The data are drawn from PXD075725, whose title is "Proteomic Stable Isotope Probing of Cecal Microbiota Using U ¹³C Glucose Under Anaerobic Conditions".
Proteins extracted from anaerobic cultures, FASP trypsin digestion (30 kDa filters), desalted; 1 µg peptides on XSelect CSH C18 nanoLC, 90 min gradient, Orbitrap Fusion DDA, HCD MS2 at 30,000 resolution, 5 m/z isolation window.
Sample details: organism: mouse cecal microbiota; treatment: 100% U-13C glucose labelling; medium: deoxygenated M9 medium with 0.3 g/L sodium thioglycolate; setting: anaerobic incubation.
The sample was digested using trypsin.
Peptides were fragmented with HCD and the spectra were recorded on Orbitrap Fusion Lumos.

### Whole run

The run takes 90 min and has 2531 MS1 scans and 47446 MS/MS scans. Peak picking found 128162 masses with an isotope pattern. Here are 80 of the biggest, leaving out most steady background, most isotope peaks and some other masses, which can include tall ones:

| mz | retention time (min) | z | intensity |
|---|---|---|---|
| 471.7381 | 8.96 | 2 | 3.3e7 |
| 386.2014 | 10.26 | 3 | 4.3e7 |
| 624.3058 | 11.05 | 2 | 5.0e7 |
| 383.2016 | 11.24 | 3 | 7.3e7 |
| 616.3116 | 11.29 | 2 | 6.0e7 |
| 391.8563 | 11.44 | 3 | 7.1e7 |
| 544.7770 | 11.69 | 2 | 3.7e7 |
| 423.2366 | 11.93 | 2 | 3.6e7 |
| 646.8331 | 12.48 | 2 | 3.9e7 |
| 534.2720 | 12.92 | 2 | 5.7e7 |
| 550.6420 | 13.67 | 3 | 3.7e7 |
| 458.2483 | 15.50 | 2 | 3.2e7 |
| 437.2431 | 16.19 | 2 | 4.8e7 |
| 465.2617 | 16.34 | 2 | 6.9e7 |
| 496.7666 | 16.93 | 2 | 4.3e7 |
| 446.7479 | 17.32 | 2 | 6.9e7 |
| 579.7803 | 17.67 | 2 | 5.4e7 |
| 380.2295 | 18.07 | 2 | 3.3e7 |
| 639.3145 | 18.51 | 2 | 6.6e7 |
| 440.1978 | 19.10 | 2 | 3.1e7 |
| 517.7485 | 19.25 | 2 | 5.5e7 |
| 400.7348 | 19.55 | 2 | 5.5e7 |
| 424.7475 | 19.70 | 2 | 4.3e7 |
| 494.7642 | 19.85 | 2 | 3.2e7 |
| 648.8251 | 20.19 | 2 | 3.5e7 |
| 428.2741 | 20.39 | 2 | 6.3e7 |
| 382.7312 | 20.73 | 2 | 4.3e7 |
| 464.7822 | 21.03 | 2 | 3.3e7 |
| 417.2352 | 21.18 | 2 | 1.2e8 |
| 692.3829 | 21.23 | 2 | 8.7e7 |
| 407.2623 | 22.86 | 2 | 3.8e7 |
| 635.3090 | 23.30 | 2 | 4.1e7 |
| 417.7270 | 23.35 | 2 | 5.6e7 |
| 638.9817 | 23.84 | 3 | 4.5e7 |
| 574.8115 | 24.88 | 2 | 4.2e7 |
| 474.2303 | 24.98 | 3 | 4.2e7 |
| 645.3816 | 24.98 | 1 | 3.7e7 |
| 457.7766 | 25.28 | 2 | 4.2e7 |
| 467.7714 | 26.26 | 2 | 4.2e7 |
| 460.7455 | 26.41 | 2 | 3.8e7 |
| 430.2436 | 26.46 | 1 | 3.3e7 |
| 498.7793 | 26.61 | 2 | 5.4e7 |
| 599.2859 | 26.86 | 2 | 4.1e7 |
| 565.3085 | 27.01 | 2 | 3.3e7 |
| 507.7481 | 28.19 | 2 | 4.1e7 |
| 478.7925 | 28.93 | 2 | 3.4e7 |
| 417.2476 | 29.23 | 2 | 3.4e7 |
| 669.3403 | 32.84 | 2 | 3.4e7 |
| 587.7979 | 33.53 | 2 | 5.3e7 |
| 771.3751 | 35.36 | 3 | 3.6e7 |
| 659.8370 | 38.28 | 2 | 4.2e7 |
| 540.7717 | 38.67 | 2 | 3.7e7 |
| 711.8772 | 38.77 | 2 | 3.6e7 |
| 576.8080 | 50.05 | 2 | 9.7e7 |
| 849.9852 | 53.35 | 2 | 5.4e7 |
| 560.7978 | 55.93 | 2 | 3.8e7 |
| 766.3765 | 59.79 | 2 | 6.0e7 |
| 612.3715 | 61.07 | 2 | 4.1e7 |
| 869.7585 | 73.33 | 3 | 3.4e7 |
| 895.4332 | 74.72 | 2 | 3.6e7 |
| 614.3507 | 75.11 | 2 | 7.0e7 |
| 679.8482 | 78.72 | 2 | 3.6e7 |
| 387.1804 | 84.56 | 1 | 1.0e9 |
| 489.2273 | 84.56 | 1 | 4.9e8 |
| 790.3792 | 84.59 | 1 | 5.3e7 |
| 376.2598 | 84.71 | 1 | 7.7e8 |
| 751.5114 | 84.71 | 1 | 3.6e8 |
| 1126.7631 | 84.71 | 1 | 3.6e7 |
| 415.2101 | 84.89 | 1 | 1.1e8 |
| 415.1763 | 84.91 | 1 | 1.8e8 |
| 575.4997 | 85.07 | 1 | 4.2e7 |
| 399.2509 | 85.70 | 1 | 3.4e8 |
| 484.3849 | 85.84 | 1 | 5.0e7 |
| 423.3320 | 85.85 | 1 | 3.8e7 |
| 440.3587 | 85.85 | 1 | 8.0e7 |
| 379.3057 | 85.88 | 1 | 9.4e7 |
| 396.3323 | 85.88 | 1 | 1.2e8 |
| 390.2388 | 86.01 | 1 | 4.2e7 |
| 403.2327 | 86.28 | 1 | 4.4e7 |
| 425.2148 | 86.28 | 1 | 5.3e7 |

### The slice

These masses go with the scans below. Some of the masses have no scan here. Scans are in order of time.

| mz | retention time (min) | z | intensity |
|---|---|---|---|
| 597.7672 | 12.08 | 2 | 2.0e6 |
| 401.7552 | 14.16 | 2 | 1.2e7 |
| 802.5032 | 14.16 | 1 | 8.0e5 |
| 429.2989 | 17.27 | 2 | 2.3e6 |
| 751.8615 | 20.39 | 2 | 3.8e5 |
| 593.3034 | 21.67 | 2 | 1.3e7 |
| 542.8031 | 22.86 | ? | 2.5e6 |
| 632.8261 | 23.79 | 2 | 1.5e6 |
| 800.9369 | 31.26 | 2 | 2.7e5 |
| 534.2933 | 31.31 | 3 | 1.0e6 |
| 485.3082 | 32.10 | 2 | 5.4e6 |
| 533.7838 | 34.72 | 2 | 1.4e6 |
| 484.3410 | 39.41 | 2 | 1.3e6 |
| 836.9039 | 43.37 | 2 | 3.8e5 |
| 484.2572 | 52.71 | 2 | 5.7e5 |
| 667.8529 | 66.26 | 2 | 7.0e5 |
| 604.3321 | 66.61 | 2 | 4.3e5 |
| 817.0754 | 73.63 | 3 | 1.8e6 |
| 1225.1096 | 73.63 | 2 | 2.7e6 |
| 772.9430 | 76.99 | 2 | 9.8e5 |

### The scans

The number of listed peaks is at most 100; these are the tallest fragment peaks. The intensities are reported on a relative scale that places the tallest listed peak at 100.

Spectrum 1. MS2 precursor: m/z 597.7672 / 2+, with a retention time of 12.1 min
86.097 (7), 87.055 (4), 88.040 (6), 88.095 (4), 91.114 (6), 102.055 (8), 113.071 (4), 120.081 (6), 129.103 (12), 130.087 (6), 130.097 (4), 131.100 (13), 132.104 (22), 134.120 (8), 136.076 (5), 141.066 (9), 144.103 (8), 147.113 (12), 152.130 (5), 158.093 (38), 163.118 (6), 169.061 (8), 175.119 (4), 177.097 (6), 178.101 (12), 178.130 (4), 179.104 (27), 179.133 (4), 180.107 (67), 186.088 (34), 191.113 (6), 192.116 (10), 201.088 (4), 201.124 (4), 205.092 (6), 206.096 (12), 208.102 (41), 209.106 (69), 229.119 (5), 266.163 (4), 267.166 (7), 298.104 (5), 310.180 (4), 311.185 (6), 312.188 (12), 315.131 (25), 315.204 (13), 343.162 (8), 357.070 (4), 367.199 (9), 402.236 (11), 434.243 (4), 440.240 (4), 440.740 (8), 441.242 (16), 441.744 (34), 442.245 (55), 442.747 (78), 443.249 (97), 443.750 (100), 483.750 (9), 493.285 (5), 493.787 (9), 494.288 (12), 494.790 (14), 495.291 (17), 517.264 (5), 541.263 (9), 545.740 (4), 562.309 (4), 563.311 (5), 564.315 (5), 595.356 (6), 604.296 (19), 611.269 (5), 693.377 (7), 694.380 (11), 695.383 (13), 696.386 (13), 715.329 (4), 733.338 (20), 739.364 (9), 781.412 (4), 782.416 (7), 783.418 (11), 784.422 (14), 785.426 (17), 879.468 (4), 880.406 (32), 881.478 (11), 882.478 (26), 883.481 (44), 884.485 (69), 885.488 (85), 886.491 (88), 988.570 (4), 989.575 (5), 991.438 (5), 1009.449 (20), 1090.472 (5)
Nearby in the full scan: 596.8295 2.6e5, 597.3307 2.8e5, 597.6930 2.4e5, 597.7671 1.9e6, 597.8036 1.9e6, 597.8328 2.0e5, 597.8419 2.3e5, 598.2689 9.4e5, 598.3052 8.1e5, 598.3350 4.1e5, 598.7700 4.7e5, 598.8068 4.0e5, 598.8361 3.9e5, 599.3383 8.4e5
Explained peaks: {"a2+": 158.093, "b2+": 186.088, "y8+": 880.406, "b3+": 315.131, "y9+": 1009.449, "y7+": 733.338, "y6+": 604.296, "y3+": 315.204, "y1+": 147.113, "y1-H2O+": 129.103, "y4+": 402.236, "E immonium": 102.055, "b2-NH3+": 169.061, "D immonium": 88.040, "y1-NH3+": 130.087, "F immonium": 120.081, "b3-NH3+": 298.104, "y5+": 517.264, "y9-H2O+": 991.438, "y2-NH3+": 201.124, "y7-H2O+": 715.329, "a1+": 87.055}
Best hit: NAEFESDSPAK - very high, 99%

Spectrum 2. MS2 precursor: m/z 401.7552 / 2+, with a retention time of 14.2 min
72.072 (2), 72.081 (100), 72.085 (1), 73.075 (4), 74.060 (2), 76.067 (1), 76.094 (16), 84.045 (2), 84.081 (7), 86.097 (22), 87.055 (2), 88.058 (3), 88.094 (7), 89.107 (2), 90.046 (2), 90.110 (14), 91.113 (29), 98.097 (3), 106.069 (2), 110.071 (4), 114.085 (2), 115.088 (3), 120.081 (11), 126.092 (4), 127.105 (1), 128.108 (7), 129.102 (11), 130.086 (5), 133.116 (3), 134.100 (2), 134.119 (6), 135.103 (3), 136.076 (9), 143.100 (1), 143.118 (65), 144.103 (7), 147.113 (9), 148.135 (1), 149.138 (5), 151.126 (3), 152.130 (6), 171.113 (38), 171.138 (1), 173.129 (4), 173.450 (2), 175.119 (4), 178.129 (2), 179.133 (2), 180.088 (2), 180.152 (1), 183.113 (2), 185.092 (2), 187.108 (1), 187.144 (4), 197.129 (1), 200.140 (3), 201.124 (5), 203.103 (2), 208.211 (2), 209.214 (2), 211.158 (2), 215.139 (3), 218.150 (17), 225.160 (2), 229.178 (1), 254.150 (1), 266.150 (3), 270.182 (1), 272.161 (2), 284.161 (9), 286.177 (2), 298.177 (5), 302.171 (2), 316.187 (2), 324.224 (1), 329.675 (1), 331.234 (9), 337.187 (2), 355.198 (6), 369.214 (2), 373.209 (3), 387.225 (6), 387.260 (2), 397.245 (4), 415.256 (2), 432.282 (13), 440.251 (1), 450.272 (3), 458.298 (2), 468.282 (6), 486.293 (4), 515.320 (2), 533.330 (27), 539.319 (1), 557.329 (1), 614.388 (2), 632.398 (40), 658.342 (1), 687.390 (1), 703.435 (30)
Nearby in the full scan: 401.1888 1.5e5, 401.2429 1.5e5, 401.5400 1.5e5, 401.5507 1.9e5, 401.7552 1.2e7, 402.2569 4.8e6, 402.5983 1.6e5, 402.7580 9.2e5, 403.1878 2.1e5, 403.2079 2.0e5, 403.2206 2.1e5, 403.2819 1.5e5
Explained peaks: {"V immonium": 72.081, "a2+": 143.118, "y6+": 632.398, "b2+": 171.113, "y7+": 703.435, "y5+": 533.330, "L/I immonium": 86.097, "y2+": 218.150, "y4+": 432.282, "y1-H2O+": 129.102, "y1+": 147.113, "VTT-H2O internal": 284.161, "y3+": 331.234, "K-NH3 immonium": 84.081, "TTLA internal": 387.225, "TTL-H2O internal": 298.177, "y2-NH3+": 201.124, "y1-NH3+": 130.086, "TL-CO internal": 187.144, "TL internal": 215.139, "y2-H2O+": 200.140, "AVTT internal": 373.209, "TT-H2O internal": 185.092, "TTL internal": 316.187, "y4-NH3+": 415.256, "y6-H2O+": 614.388, "AVT internal": 272.161, "T immonium": 74.060, "TLA internal": 286.177, "TT internal": 203.103, "y5-H2O+": 515.320, "VTT internal": 302.171, "b3+": 270.182, "AVT-H2O internal": 254.150, "TL-H2O internal": 197.129}
Best hit: VAVTTLAK - very high, 99%

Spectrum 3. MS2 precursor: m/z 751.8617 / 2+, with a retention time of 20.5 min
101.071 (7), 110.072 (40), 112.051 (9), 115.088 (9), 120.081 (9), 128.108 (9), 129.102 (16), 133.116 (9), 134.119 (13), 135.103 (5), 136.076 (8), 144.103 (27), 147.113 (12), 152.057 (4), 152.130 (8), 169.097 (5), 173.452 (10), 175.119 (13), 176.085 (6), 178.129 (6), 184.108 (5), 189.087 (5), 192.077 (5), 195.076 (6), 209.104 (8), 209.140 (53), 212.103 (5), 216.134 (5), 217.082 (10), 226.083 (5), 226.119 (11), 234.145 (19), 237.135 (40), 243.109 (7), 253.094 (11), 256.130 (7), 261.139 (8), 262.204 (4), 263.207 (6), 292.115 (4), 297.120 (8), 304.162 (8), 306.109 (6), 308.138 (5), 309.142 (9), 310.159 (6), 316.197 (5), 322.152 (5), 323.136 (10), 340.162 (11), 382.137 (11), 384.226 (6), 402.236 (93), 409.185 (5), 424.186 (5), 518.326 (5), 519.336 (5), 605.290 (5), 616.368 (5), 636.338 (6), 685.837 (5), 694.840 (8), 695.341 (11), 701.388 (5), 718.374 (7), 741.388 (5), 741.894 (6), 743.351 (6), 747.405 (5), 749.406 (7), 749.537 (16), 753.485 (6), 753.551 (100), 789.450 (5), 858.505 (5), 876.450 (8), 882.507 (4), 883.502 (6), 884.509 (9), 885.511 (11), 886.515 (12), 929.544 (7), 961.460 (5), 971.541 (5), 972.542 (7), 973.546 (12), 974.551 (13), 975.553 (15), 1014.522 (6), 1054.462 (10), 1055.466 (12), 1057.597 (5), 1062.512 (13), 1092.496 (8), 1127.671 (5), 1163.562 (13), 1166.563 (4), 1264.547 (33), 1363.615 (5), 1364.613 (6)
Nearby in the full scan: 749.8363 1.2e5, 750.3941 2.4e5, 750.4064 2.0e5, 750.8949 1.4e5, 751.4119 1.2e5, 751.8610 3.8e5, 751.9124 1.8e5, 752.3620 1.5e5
Explained peaks: {"y4+": 402.236, "y2+": 234.145, "y1-H2O+": 129.102, "y11+": 1163.562, "y10+": 1062.512, "y1+": 147.113, "b3+": 340.162, "y13++ isotope": 695.341, "b3-NH3+": 323.136, "y13++": 694.840, "y8+": 876.450, "PAS internal": 256.130, "Q immonium": 101.071, "y4-H2O+": 384.226, "b2-NH3+": 195.076, "p-NH3++": 743.351, "y13-H2O++": 685.837, "b4-NH3+": 424.186, "b3-H2O+": 322.152, "y6+": 616.368, "y2-H2O+": 216.134, "y7+": 747.405, "b2+": 212.103, "a2+": 184.108}
Best hit: NPQTGEEMTIPASK - very high, 99%
Probable co-eluting peptide: HVGDMNELTAEER/2 at m/z 750.84, with y1+ 175.119, b2+ 237.135, y2+ 304.162, b4+ 409.185, y5+ 605.290, y6+ 718.374, y8+ 961.460, y9+ 1092.496, y11+ 1264.547, y12+ 1363.615

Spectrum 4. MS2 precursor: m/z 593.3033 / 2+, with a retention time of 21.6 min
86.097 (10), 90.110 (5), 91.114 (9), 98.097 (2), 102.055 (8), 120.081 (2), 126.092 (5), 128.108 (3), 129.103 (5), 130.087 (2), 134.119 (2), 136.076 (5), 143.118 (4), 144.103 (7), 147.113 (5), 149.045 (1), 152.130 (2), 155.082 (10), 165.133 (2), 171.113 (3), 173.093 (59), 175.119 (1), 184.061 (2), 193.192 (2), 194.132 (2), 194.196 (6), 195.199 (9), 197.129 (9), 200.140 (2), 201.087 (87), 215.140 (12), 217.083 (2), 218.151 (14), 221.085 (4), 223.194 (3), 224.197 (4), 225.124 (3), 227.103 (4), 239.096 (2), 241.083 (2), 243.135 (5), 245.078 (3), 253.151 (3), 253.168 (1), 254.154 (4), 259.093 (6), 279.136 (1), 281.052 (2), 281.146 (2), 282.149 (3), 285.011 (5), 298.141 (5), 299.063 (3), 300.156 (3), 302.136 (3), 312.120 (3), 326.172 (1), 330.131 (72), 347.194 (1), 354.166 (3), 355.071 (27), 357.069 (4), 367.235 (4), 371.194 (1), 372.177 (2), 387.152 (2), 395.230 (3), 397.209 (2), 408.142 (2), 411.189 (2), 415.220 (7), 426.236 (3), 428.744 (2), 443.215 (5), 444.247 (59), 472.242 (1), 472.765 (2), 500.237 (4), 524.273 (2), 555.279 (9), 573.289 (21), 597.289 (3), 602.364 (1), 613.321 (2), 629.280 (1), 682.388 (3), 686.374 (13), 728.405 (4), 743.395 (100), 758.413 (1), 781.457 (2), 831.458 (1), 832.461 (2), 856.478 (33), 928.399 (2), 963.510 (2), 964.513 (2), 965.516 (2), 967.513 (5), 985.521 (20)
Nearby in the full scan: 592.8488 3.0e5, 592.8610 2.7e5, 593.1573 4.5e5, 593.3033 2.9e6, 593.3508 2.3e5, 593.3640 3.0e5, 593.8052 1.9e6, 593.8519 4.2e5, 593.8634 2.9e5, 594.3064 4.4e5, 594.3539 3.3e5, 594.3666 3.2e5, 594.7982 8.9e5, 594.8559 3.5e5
Explained peaks: {"y7+": 743.395, "b2+": 201.087, "b3+": 330.131, "y4+": 444.247, "a2+": 173.093, "y8+": 856.478, "y5+": 573.289, "y9+": 985.521, "y2+": 218.151, "y6+": 686.374, "EI-CO internal": 215.140, "L/I immonium": 86.097, "y5-H2O+": 555.279, "E immonium": 102.055, "a4+": 415.220, "EE internal": 259.093, "y9-H2O+": 967.513, "y1+": 147.113, "b4+": 443.215, "PEA internal": 298.141, "EI internal": 243.135, "y1-H2O+": 129.103, "IG-CO internal": 143.118, "b5+": 500.237, "EP internal": 227.103, "EI-H2O internal": 225.124, "EIG internal": 300.156, "IG internal": 171.113, "b3-H2O+": 312.120, "a3+": 302.136, "y4-H2O+": 426.236, "EEI-H2O internal": 354.166, "y8++": 428.744, "y2-H2O+": 200.140, "GLEP internal": 397.209, "EEI internal": 372.177, "EE-H2O internal": 241.083, "y1-NH3+": 130.087, "b6+": 613.321, "y3+": 347.194, "a5+": 472.242}
Best hit: AEEIGLEPEAK - very high, 99%

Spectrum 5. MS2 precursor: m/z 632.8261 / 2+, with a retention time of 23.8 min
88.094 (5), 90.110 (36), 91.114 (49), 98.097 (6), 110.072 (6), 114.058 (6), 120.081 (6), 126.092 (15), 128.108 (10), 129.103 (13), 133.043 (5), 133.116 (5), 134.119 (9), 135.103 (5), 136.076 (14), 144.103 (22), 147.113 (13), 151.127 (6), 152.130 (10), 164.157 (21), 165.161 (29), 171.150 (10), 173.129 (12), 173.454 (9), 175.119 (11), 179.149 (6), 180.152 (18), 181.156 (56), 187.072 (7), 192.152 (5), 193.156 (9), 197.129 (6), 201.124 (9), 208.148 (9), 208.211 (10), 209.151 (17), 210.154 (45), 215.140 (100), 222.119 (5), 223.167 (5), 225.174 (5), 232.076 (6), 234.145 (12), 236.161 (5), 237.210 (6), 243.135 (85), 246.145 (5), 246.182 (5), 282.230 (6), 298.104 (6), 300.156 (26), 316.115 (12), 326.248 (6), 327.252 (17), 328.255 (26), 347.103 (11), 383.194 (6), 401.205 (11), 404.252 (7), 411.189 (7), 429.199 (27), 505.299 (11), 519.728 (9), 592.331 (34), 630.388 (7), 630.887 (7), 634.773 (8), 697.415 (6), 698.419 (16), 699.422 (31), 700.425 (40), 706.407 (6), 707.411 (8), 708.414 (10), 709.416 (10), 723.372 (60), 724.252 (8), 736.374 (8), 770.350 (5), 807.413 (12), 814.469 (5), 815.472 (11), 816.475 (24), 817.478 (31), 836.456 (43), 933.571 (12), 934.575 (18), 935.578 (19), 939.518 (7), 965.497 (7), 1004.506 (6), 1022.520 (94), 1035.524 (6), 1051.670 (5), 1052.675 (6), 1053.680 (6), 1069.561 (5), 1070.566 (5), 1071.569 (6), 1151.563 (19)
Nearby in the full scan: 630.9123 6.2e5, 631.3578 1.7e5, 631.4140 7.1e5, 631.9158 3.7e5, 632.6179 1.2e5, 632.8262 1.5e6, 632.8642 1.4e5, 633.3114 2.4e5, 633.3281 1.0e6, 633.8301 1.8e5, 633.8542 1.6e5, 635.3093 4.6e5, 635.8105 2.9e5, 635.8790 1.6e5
Explained peaks: {"a2+": 215.140, "y10+": 1022.520, "b2+": 243.135, "y7+": 723.372, "y8+": 836.456, "y6+": 592.331, "b4+": 429.199, "b3+": 300.156, "y11+": 1151.563, "y1-H2O+": 129.103, "y1+": 147.113, "EGE internal": 316.115, "a4+": 401.205, "y5+": 505.299, "y4+": 404.252, "b4-H2O+": 411.189, "y9+": 965.497, "EGE-H2O internal": 298.104, "y10-H2O+": 1004.506, "y2+": 246.182}
Best hit: IEGEIMSTGTVK - very high, 99%

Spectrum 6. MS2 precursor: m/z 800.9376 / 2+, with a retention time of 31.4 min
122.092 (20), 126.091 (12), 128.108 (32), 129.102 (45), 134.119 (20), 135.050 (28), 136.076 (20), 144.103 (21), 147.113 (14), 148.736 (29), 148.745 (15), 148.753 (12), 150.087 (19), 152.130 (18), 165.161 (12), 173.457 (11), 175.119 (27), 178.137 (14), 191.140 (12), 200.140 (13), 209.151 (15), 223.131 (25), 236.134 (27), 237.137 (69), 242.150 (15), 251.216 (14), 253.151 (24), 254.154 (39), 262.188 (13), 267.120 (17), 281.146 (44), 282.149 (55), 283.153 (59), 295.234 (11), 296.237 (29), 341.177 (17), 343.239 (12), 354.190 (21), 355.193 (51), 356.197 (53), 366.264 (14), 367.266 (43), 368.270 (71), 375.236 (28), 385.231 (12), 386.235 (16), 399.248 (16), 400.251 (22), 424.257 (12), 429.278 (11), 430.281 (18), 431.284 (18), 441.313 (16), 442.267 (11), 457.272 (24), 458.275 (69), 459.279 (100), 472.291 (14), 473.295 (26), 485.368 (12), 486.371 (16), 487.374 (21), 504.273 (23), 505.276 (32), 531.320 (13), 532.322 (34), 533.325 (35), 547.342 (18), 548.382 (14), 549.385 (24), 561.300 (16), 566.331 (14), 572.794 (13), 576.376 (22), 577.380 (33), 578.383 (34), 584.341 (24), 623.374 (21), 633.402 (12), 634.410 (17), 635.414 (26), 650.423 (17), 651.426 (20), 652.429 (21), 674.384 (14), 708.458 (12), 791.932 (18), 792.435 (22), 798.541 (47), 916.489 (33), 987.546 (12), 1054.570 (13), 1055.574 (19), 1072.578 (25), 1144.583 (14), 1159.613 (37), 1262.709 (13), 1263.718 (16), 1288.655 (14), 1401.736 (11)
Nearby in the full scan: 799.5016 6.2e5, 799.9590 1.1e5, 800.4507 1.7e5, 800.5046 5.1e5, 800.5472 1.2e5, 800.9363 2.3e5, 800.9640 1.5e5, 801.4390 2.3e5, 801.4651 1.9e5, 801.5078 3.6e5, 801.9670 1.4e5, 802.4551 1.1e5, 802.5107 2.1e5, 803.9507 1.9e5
Explained peaks: {"y11+": 1159.613, "y8+": 916.489, "y3+": 375.236, "y1+": 175.119, "y10+": 1072.578, "p-H2O++ isotope": 792.435, "p-H2O++": 791.932, "y5+": 561.300, "y12+": 1288.655, "y6+": 674.384, "y10-H2O+": 1054.570, "b2+": 200.140, "b4-H2O+": 424.257, "y13+": 1401.736, "b4+": 442.267}
Best hit: KALESGVNQLADTVR - high, 90%

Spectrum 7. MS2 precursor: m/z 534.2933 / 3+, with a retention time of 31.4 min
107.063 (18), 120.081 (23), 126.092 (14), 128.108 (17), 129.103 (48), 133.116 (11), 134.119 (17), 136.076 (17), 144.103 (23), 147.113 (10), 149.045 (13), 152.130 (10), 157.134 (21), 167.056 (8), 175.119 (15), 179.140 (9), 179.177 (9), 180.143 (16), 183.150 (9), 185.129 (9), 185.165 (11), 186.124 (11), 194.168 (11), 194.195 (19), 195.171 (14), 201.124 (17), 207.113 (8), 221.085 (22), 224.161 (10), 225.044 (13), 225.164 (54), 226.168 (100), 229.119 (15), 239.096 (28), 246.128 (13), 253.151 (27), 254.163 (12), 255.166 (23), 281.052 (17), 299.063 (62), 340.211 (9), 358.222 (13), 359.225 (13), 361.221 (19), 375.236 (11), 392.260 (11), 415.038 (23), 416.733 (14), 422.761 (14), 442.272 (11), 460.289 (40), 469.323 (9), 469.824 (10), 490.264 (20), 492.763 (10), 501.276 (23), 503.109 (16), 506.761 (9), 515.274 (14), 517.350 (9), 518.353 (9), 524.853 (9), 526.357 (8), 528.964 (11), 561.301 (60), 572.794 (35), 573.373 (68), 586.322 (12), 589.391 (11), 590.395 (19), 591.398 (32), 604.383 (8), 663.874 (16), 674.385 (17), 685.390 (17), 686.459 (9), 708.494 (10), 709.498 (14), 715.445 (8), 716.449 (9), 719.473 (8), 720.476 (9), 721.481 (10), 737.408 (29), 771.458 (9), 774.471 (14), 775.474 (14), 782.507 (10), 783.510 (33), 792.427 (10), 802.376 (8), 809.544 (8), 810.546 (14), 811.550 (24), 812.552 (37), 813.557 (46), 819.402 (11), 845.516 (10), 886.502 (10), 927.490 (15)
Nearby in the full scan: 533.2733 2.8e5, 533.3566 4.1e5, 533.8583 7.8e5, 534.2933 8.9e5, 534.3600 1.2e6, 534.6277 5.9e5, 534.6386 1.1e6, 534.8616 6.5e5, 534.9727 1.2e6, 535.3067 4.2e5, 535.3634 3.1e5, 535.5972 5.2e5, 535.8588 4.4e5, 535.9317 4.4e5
The same neutral mass as scan 6, at another charge and at about the same time. Shared peaks include that scan's b4+, y1+, y3+, y5+ and y6+.
Explained peaks: {"y5+": 561.301, "y4+": 490.264, "b7+": 685.390, "y6+": 674.385, "y1+": 175.119, "b9+": 927.490, "b6+": 586.322, "y3+": 375.236, "b4+": 442.272}
Best hit: KALESGVNQLADTVR - high, 90%

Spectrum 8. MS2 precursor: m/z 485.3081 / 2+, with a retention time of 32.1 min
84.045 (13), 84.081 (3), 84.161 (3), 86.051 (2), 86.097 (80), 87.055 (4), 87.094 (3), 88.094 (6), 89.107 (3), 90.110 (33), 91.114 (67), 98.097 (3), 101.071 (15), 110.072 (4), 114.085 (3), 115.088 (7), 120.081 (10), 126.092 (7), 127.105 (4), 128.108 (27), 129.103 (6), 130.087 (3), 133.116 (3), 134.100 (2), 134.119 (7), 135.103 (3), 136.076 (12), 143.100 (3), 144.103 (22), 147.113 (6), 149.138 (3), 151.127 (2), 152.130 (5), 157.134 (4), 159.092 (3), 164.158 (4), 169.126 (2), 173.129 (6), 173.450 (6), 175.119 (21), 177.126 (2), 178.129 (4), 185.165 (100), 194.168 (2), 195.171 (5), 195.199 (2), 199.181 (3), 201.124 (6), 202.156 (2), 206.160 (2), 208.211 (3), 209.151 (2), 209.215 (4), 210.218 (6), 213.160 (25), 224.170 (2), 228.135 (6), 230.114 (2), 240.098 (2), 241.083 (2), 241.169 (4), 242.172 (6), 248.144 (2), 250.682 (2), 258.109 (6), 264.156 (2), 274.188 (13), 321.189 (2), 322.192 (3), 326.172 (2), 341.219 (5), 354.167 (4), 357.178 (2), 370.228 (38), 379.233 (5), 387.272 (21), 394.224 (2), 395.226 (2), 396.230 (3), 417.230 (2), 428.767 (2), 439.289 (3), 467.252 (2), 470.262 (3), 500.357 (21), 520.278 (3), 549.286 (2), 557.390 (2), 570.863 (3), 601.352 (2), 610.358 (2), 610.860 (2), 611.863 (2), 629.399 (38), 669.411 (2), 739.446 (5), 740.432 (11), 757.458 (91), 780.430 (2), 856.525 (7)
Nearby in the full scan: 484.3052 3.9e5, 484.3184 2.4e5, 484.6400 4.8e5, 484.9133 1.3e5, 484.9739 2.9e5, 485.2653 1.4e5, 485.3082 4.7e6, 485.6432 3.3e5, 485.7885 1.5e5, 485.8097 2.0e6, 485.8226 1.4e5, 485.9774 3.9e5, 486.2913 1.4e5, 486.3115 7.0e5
Explained peaks: {"a2+": 185.165, "y6+": 757.458, "L/I immonium": 86.097, "y6-H2O++": 370.228, "y5+": 629.399, "b2+": 213.160, "y4+": 500.357, "y1+": 175.119, "y3+": 387.272, "Q immonium": 101.071, "E-H2O immonium": 84.045, "y2+": 274.188, "y6-NH3+": 740.432, "y7+": 856.525, "QE internal": 258.109, "VQ internal": 228.135, "b3+": 341.219, "y6-H2O+": 739.446, "y6++": 379.233, "b4+": 470.262, "y4++": 250.682, "y7++": 428.767, "QE-CO internal": 230.114, "QE-H2O internal": 240.098, "VQE internal": 357.178}
Best hit: LVQEILVR - very high, 99%

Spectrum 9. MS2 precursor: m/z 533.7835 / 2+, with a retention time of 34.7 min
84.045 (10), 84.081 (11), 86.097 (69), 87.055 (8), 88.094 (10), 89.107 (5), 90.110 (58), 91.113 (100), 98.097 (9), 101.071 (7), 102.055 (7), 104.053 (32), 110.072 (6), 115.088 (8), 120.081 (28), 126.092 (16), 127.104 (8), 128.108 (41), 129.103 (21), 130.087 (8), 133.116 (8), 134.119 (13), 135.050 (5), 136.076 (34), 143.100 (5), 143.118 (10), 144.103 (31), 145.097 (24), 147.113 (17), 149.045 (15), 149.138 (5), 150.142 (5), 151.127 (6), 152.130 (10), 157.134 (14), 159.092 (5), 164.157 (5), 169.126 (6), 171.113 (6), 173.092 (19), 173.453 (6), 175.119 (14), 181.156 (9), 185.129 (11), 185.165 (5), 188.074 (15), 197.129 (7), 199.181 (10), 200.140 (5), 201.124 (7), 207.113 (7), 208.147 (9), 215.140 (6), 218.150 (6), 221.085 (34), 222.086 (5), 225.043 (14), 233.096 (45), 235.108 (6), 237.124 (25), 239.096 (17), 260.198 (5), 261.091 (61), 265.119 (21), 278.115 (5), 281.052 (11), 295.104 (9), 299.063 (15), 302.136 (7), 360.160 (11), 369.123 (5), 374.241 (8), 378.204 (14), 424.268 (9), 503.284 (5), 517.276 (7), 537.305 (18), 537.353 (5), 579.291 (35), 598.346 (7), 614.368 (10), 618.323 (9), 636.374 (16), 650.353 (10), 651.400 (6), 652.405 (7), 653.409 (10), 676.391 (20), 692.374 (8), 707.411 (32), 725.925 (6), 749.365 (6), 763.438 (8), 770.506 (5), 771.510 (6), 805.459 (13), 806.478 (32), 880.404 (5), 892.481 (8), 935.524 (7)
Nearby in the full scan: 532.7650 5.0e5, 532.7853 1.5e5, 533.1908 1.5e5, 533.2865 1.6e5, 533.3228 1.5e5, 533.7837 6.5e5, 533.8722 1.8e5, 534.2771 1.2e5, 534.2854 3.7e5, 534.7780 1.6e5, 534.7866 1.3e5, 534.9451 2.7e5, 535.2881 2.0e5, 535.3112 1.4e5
Explained peaks: {"L/I immonium": 86.097, "b2+": 261.091, "a2+": 233.096, "Y immonium": 136.076, "y7+": 806.478, "M immonium": 104.053, "y6+": 707.411, "y1-H2O+": 129.103, "y4+": 537.305, "y1+": 147.113, "y5+": 636.374, "b3+": 360.160, "K-NH3 immonium": 84.081, "E-H2O immonium": 84.045, "N immonium": 87.055, "y1-NH3+": 130.087, "y3+": 374.241, "E immonium": 102.055, "y8+": 935.524, "y2+": 260.198}
Best hit: MEVAVYNIK - very high, 99%

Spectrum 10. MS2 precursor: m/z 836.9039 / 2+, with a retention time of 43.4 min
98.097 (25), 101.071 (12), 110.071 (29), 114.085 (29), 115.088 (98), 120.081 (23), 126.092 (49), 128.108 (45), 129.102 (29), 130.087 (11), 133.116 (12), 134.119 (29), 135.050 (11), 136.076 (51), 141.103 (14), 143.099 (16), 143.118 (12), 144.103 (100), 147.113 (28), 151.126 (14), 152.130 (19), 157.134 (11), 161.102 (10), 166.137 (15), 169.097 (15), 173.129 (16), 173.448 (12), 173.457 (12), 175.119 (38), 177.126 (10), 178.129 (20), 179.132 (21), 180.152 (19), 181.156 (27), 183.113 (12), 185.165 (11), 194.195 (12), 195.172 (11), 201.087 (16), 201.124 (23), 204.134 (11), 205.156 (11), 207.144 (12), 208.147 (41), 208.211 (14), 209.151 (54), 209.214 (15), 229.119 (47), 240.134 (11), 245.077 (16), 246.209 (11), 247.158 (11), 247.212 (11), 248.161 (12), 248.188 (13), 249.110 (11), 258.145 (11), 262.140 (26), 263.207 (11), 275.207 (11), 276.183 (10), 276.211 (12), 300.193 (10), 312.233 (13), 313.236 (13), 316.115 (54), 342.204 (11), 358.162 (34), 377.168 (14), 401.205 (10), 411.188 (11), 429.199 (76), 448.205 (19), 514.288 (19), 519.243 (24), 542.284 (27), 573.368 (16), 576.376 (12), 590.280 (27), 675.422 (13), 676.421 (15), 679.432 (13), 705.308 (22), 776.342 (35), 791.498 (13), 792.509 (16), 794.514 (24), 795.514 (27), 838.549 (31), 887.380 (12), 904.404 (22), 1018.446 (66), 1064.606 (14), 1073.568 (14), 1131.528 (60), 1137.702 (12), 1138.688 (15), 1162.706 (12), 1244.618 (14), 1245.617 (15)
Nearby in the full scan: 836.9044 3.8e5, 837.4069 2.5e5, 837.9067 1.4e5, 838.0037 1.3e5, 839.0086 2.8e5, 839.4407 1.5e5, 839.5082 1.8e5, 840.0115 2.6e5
Explained peaks: {"b4+": 429.199, "y10+": 1018.446, "y11+": 1131.528, "DEA internal": 316.115, "b2+": 229.119, "y8+": 776.342, "b3+": 358.162, "y1-H2O+": 129.102, "y1+": 147.113, "b5+": 542.284, "y6+": 590.280, "y2+": 262.140, "y5+": 519.243, "a2+": 201.124, "y9+": 904.404, "y7+": 705.308, "y4+": 448.205, "a5+": 514.288, "y12+ isotope": 1245.617, "y12+": 1244.618, "y3+": 377.168, "y9-NH3+": 887.380, "Q immonium": 101.071, "b4-H2O+": 411.188, "y1-NH3+": 130.087, "a4+": 401.205}
Best hit: LDEALLNQADAAADDK - very high, 99%

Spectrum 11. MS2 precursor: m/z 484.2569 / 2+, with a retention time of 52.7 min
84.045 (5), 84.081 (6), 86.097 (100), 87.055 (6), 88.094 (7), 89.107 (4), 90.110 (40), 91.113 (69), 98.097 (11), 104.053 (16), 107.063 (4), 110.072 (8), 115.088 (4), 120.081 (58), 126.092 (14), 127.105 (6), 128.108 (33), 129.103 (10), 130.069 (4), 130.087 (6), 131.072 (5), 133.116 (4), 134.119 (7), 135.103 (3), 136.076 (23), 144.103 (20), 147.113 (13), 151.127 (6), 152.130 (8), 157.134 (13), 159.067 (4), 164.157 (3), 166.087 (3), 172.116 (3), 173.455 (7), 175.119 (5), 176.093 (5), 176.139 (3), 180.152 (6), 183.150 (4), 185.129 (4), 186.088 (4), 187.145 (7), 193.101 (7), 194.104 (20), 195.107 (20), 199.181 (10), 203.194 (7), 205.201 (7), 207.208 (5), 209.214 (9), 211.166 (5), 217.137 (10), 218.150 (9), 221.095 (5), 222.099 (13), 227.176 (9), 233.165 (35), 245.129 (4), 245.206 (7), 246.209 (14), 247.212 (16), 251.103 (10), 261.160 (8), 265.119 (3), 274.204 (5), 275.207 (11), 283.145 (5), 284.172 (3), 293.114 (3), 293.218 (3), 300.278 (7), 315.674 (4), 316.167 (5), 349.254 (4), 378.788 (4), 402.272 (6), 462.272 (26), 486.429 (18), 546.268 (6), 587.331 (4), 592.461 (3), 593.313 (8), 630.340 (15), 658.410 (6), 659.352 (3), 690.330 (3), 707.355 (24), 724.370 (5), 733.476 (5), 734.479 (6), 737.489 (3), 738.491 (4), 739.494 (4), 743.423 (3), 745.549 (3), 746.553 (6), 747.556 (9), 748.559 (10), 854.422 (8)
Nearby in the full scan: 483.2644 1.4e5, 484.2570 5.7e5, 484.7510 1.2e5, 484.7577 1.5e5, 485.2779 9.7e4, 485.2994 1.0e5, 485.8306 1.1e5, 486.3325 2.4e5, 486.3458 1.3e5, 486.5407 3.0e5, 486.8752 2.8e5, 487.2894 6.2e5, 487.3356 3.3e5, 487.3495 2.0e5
Explained peaks: {"L/I immonium": 86.097, "F immonium": 120.081, "a2+": 233.165, "y4+": 462.272, "y6+": 707.355, "M immonium": 104.053, "y1+": 147.113, "y1-H2O+": 129.103, "y2+": 218.150, "y5+": 593.313, "y7+": 854.422, "b2+": 261.160, "K-NH3 immonium": 84.081, "N immonium": 87.055, "y1-NH3+": 130.087, "PFA internal": 316.167, "y6-NH3+": 690.330}
Best hit: LFNMPFAK - high, 90%

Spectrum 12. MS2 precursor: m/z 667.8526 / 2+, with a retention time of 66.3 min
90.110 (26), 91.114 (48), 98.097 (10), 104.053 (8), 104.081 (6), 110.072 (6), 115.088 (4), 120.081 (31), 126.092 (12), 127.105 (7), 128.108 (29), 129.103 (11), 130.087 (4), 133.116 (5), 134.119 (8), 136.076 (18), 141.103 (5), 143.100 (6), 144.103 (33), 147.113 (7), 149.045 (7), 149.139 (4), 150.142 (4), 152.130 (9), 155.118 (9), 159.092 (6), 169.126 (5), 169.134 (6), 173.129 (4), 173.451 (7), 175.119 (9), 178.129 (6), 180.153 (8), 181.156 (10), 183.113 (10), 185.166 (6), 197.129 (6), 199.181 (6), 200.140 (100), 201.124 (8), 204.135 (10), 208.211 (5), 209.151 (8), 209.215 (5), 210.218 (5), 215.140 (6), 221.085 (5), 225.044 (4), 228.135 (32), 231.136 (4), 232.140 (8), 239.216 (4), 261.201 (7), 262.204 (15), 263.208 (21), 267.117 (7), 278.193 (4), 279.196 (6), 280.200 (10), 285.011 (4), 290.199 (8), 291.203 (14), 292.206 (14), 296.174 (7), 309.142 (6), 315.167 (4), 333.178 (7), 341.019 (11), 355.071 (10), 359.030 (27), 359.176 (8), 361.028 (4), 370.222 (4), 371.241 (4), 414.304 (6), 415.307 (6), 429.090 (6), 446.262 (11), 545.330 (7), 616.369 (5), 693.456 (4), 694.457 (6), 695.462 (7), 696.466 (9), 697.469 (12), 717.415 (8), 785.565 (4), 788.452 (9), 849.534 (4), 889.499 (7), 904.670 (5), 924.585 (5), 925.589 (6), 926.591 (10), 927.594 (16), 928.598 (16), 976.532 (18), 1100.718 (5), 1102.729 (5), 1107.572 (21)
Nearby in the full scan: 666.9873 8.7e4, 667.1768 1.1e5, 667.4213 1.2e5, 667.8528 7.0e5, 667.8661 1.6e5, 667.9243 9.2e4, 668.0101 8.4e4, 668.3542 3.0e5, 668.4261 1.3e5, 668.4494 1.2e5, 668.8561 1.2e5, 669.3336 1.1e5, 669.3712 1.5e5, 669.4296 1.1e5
Explained peaks: {"a2+": 200.140, "b2+": 228.135, "y11+": 1107.572, "y10+": 976.532, "y4+": 446.262, "y1-H2O+": 129.103, "y2+": 204.135, "y8+": 788.452, "b3+": 359.176, "y7+": 717.415, "M immonium": 104.053, "y9+": 889.499, "y5+": 545.330, "y1+": 147.113, "y3+": 333.178, "y6+": 616.369, "y1-NH3+": 130.087, "y3-H2O+": 315.167}
Best hit: NIMSTATAVLEGK - very high, 99%

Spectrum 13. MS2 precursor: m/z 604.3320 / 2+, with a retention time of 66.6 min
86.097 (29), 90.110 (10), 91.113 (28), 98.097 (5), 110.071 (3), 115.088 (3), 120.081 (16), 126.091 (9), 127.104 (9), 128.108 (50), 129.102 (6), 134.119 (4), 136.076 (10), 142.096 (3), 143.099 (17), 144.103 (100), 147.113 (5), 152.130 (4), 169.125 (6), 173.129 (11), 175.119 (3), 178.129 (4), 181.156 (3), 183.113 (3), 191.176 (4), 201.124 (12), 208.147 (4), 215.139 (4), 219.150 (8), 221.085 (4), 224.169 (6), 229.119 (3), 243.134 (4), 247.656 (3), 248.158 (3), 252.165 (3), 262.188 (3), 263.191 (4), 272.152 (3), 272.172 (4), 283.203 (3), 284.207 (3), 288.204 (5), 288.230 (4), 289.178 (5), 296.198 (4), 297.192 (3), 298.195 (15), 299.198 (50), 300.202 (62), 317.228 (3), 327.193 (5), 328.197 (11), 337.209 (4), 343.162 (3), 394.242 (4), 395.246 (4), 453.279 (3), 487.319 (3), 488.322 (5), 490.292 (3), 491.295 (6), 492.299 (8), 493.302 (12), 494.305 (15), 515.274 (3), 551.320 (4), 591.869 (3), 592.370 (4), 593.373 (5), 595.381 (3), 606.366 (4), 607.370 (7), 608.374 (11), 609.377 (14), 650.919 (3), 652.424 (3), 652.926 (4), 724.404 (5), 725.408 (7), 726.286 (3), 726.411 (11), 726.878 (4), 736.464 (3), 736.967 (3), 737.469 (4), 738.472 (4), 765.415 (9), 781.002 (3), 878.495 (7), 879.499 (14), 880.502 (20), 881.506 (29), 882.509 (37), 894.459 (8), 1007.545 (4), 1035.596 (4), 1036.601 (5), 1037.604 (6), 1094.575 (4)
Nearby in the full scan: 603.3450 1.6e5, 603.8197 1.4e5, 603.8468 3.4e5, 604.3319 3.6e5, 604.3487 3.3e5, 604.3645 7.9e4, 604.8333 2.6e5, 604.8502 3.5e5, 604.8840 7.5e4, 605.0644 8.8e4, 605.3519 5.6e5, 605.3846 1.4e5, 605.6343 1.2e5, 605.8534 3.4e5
Explained peaks: {"L/I immonium": 86.097, "b2+": 201.124, "a2+": 173.129, "Y immonium": 136.076, "y7+": 765.415, "y8+": 894.459, "y1-H2O+": 129.102, "y1+": 147.113, "y9+": 1007.545, "b3-H2O+": 296.198, "y5+": 551.320, "y10+": 1094.575, "b2-H2O+": 183.113}
Best hit: LSLEDVVAYAK - high, 90%

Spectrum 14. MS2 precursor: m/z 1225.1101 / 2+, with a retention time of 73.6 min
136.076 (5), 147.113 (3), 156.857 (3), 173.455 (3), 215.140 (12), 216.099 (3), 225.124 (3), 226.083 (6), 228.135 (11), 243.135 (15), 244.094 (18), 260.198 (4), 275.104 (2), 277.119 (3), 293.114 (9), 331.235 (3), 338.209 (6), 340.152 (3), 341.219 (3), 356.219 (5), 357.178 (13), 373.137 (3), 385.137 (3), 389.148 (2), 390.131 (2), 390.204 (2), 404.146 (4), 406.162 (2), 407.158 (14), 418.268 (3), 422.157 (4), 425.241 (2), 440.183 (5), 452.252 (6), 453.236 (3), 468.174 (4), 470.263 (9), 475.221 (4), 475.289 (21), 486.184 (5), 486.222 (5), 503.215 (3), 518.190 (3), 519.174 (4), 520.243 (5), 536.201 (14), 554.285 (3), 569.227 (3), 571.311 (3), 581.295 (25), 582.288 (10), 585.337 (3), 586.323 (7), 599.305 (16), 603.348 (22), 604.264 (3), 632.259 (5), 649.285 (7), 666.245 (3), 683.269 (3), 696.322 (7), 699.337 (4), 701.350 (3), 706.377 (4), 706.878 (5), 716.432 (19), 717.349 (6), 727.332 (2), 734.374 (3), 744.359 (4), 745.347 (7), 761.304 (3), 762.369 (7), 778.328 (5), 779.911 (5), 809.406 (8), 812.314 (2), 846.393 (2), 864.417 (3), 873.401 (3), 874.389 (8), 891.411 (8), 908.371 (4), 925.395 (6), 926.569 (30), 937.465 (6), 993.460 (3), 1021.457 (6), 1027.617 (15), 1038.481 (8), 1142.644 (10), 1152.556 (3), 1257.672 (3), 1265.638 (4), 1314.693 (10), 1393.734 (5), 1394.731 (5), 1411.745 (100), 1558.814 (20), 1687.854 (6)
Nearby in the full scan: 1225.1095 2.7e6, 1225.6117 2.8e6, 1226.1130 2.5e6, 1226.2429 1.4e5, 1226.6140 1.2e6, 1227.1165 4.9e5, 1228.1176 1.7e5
Explained peaks: {"y14+": 1411.745, "y9+": 926.569, "b5-H2O+": 581.295, "y6+": 603.348, "y5+": 475.289, "y15+": 1558.814, "y7+": 716.432, "NE internal": 244.094, "b5+": 599.305, "y10+": 1027.617, "b2+": 243.135, "NEY internal": 407.158, "NEYE internal": 536.201, "LNE internal": 357.178, "a2+": 215.140, "LN internal": 228.135, "y11+": 1142.644, "y13+": 1314.693, "b4+": 470.263, "EY internal": 293.114, "b8+": 1038.481, "b7+": 891.411, "b7-NH3+": 874.389, "y6-NH3+": 586.323, "b6-NH3+": 745.347, "b6+": 762.369, "y16+": 1687.854, "NE-H2O internal": 226.083, "b3-H2O+": 338.209, "b8-NH3+": 1021.457, "b4-H2O+": 452.252, "y14-NH3+": 1394.731, "b3+": 356.219, "LNEY internal": 520.243, "PGDDT internal": 486.184, "Y immonium": 136.076, "y14++ isotope": 706.878, "y15++": 779.911, "y14-H2O+": 1393.734, "YEF internal": 440.183, "EYE internal": 422.157, "y14++": 706.377, "b6-H2O+": 744.359, "y2+": 260.198, "EYE-H2O internal": 404.146, "y12+": 1257.672, "y3+": 331.235, "b4-NH3+": 453.236, "y4+": 418.268, "PGDD internal": 385.137, "EF internal": 277.119, "b2-H2O+": 225.124, "a6+": 734.374, "y6-H2O+": 585.337, "b7-H2O+": 873.401, "y1+": 147.113, "GSA internal": 216.099, "LLN internal": 341.219, "a5+": 571.311, "EYEF internal": 569.227, "NEY-H2O internal": 389.148, "EY-H2O internal": 275.104}
Best hit: ELLNEYEFPGDDTPIIQGSALK - very high, 99%

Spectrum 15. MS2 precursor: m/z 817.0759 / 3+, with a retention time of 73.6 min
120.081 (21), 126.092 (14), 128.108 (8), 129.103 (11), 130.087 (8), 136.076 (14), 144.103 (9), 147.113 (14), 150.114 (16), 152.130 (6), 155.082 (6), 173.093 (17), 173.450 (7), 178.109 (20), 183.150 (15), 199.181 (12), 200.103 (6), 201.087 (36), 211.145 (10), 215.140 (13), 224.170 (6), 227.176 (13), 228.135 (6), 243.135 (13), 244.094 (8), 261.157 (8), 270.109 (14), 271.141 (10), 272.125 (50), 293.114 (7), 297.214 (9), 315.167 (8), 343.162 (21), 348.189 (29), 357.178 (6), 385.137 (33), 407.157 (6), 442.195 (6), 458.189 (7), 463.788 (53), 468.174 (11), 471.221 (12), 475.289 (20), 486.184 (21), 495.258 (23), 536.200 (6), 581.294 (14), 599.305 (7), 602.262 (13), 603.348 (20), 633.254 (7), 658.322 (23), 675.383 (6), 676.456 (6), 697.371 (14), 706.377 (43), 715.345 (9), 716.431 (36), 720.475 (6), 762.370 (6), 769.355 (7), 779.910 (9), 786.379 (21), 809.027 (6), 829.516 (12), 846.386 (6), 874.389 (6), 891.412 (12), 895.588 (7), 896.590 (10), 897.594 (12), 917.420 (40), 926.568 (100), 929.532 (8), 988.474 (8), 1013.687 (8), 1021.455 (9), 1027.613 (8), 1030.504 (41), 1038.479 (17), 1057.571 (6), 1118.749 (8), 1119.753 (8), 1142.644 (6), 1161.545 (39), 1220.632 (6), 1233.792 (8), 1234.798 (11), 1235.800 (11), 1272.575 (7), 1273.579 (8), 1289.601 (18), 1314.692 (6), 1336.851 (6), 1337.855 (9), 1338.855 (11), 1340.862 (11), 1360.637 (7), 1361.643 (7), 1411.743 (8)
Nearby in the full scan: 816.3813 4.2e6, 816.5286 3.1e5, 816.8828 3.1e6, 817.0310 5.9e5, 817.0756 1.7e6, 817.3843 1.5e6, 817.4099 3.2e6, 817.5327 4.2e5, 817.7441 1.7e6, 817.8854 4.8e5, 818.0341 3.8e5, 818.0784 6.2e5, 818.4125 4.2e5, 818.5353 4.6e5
Same neutral mass as scan 14, at another charge and at about the same time. Recurring here: that scan's y7+, y9+, y10+, y11+, y13+, y14+, y14++ and y15++.
Explained peaks: {"y9+": 926.568, "y9++": 463.788, "y14++": 706.377, "y7+": 716.431, "PGDD internal": 385.137, "F immonium": 120.081, "PGDDT internal": 486.184, "y5+": 475.289, "y6+": 603.348, "b8+": 1038.479, "y1+": 147.113, "Y immonium": 136.076, "PGD internal": 270.109, "b5-H2O+": 581.294, "y14-H2O++": 697.371, "a2+": 215.140, "b2+": 243.135, "b7+": 891.412, "y8+": 829.516, "y1-H2O+": 129.103, "y15++": 779.910, "b8-NH3+": 1021.455, "y10+": 1027.613, "y14+": 1411.743, "y1-NH3+": 130.087, "b5+": 599.305, "y11+": 1142.644, "b7-NH3+": 874.389, "y13+": 1314.692, "b6+": 762.370, "NEYE internal": 536.200, "NEY internal": 407.157, "LNE internal": 357.178}
Best hit: ELLNEYEFPGDDTPIIQGSALK - very high, 99%

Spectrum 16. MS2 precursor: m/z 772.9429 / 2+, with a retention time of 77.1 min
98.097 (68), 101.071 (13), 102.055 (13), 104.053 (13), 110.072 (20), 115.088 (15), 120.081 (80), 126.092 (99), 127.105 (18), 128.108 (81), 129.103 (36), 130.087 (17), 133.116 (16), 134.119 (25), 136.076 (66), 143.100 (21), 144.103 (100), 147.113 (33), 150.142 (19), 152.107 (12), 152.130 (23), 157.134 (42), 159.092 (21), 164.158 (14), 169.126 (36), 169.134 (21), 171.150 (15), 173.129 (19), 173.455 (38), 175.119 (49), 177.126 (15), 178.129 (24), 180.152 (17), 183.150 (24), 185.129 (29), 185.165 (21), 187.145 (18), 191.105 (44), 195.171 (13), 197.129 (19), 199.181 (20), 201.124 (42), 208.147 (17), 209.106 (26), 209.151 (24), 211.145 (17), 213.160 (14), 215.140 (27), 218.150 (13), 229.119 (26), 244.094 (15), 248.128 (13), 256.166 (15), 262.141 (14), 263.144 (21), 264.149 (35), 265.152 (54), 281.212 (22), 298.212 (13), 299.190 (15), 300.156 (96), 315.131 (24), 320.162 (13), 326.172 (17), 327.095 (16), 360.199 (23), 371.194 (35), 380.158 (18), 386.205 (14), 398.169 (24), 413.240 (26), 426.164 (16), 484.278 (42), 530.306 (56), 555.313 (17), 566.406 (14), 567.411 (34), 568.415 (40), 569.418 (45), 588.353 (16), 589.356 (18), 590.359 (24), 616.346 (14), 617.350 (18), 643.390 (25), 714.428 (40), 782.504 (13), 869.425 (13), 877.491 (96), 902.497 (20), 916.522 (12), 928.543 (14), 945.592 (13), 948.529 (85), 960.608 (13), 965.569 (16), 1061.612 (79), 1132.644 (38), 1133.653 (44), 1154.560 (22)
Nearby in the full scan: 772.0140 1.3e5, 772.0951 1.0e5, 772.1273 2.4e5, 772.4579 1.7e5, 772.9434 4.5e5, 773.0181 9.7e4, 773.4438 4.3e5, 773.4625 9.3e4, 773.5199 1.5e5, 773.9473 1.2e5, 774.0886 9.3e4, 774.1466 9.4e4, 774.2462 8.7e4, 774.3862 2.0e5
Explained peaks: {"b3+": 300.156, "y9+": 877.491, "y10+": 948.529, "y11+": 1061.612, "Y immonium": 136.076, "y6+": 530.306, "y1+": 175.119, "y12+ isotope": 1133.653, "a2+": 157.134, "b5+": 484.278, "y8+": 714.428, "y12+": 1132.644, "b2+": 185.129, "b4+": 413.240, "y7+": 643.390, "y4+": 360.199, "b9+": 902.497, "ALA internal": 256.166, "LAL internal": 298.212}
Best hit: ALDLALAYALGIGGAR - very high, 99%

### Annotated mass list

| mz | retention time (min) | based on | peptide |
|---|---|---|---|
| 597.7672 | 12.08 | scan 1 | NAEFESDSPAK |
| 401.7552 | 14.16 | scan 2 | VAVTTLAK |
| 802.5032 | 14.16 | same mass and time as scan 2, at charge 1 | VAVTTLAK |
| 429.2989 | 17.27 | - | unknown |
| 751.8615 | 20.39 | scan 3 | NPQTGEEMTIPASK |
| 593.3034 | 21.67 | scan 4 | AEEIGLEPEAK |
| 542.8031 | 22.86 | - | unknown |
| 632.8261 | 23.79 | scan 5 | IEGEIMSTGTVK |
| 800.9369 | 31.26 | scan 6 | KALESGVNQLADTVR |
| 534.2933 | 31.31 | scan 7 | KALESGVNQLADTVR |
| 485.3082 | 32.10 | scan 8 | LVQEILVR |
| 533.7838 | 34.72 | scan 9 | MEVAVYNIK |
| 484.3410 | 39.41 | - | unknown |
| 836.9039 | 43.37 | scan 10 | LDEALLNQADAAADDK |
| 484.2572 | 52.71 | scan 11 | LFNMPFAK |
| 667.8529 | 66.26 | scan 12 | NIMSTATAVLEGK |
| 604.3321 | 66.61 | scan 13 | LSLEDVVAYAK |
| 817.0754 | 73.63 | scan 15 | ELLNEYEFPGDDTPIIQGSALK |
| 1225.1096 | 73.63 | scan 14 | ELLNEYEFPGDDTPIIQGSALK |
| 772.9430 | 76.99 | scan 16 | ALDLALAYALGIGGAR |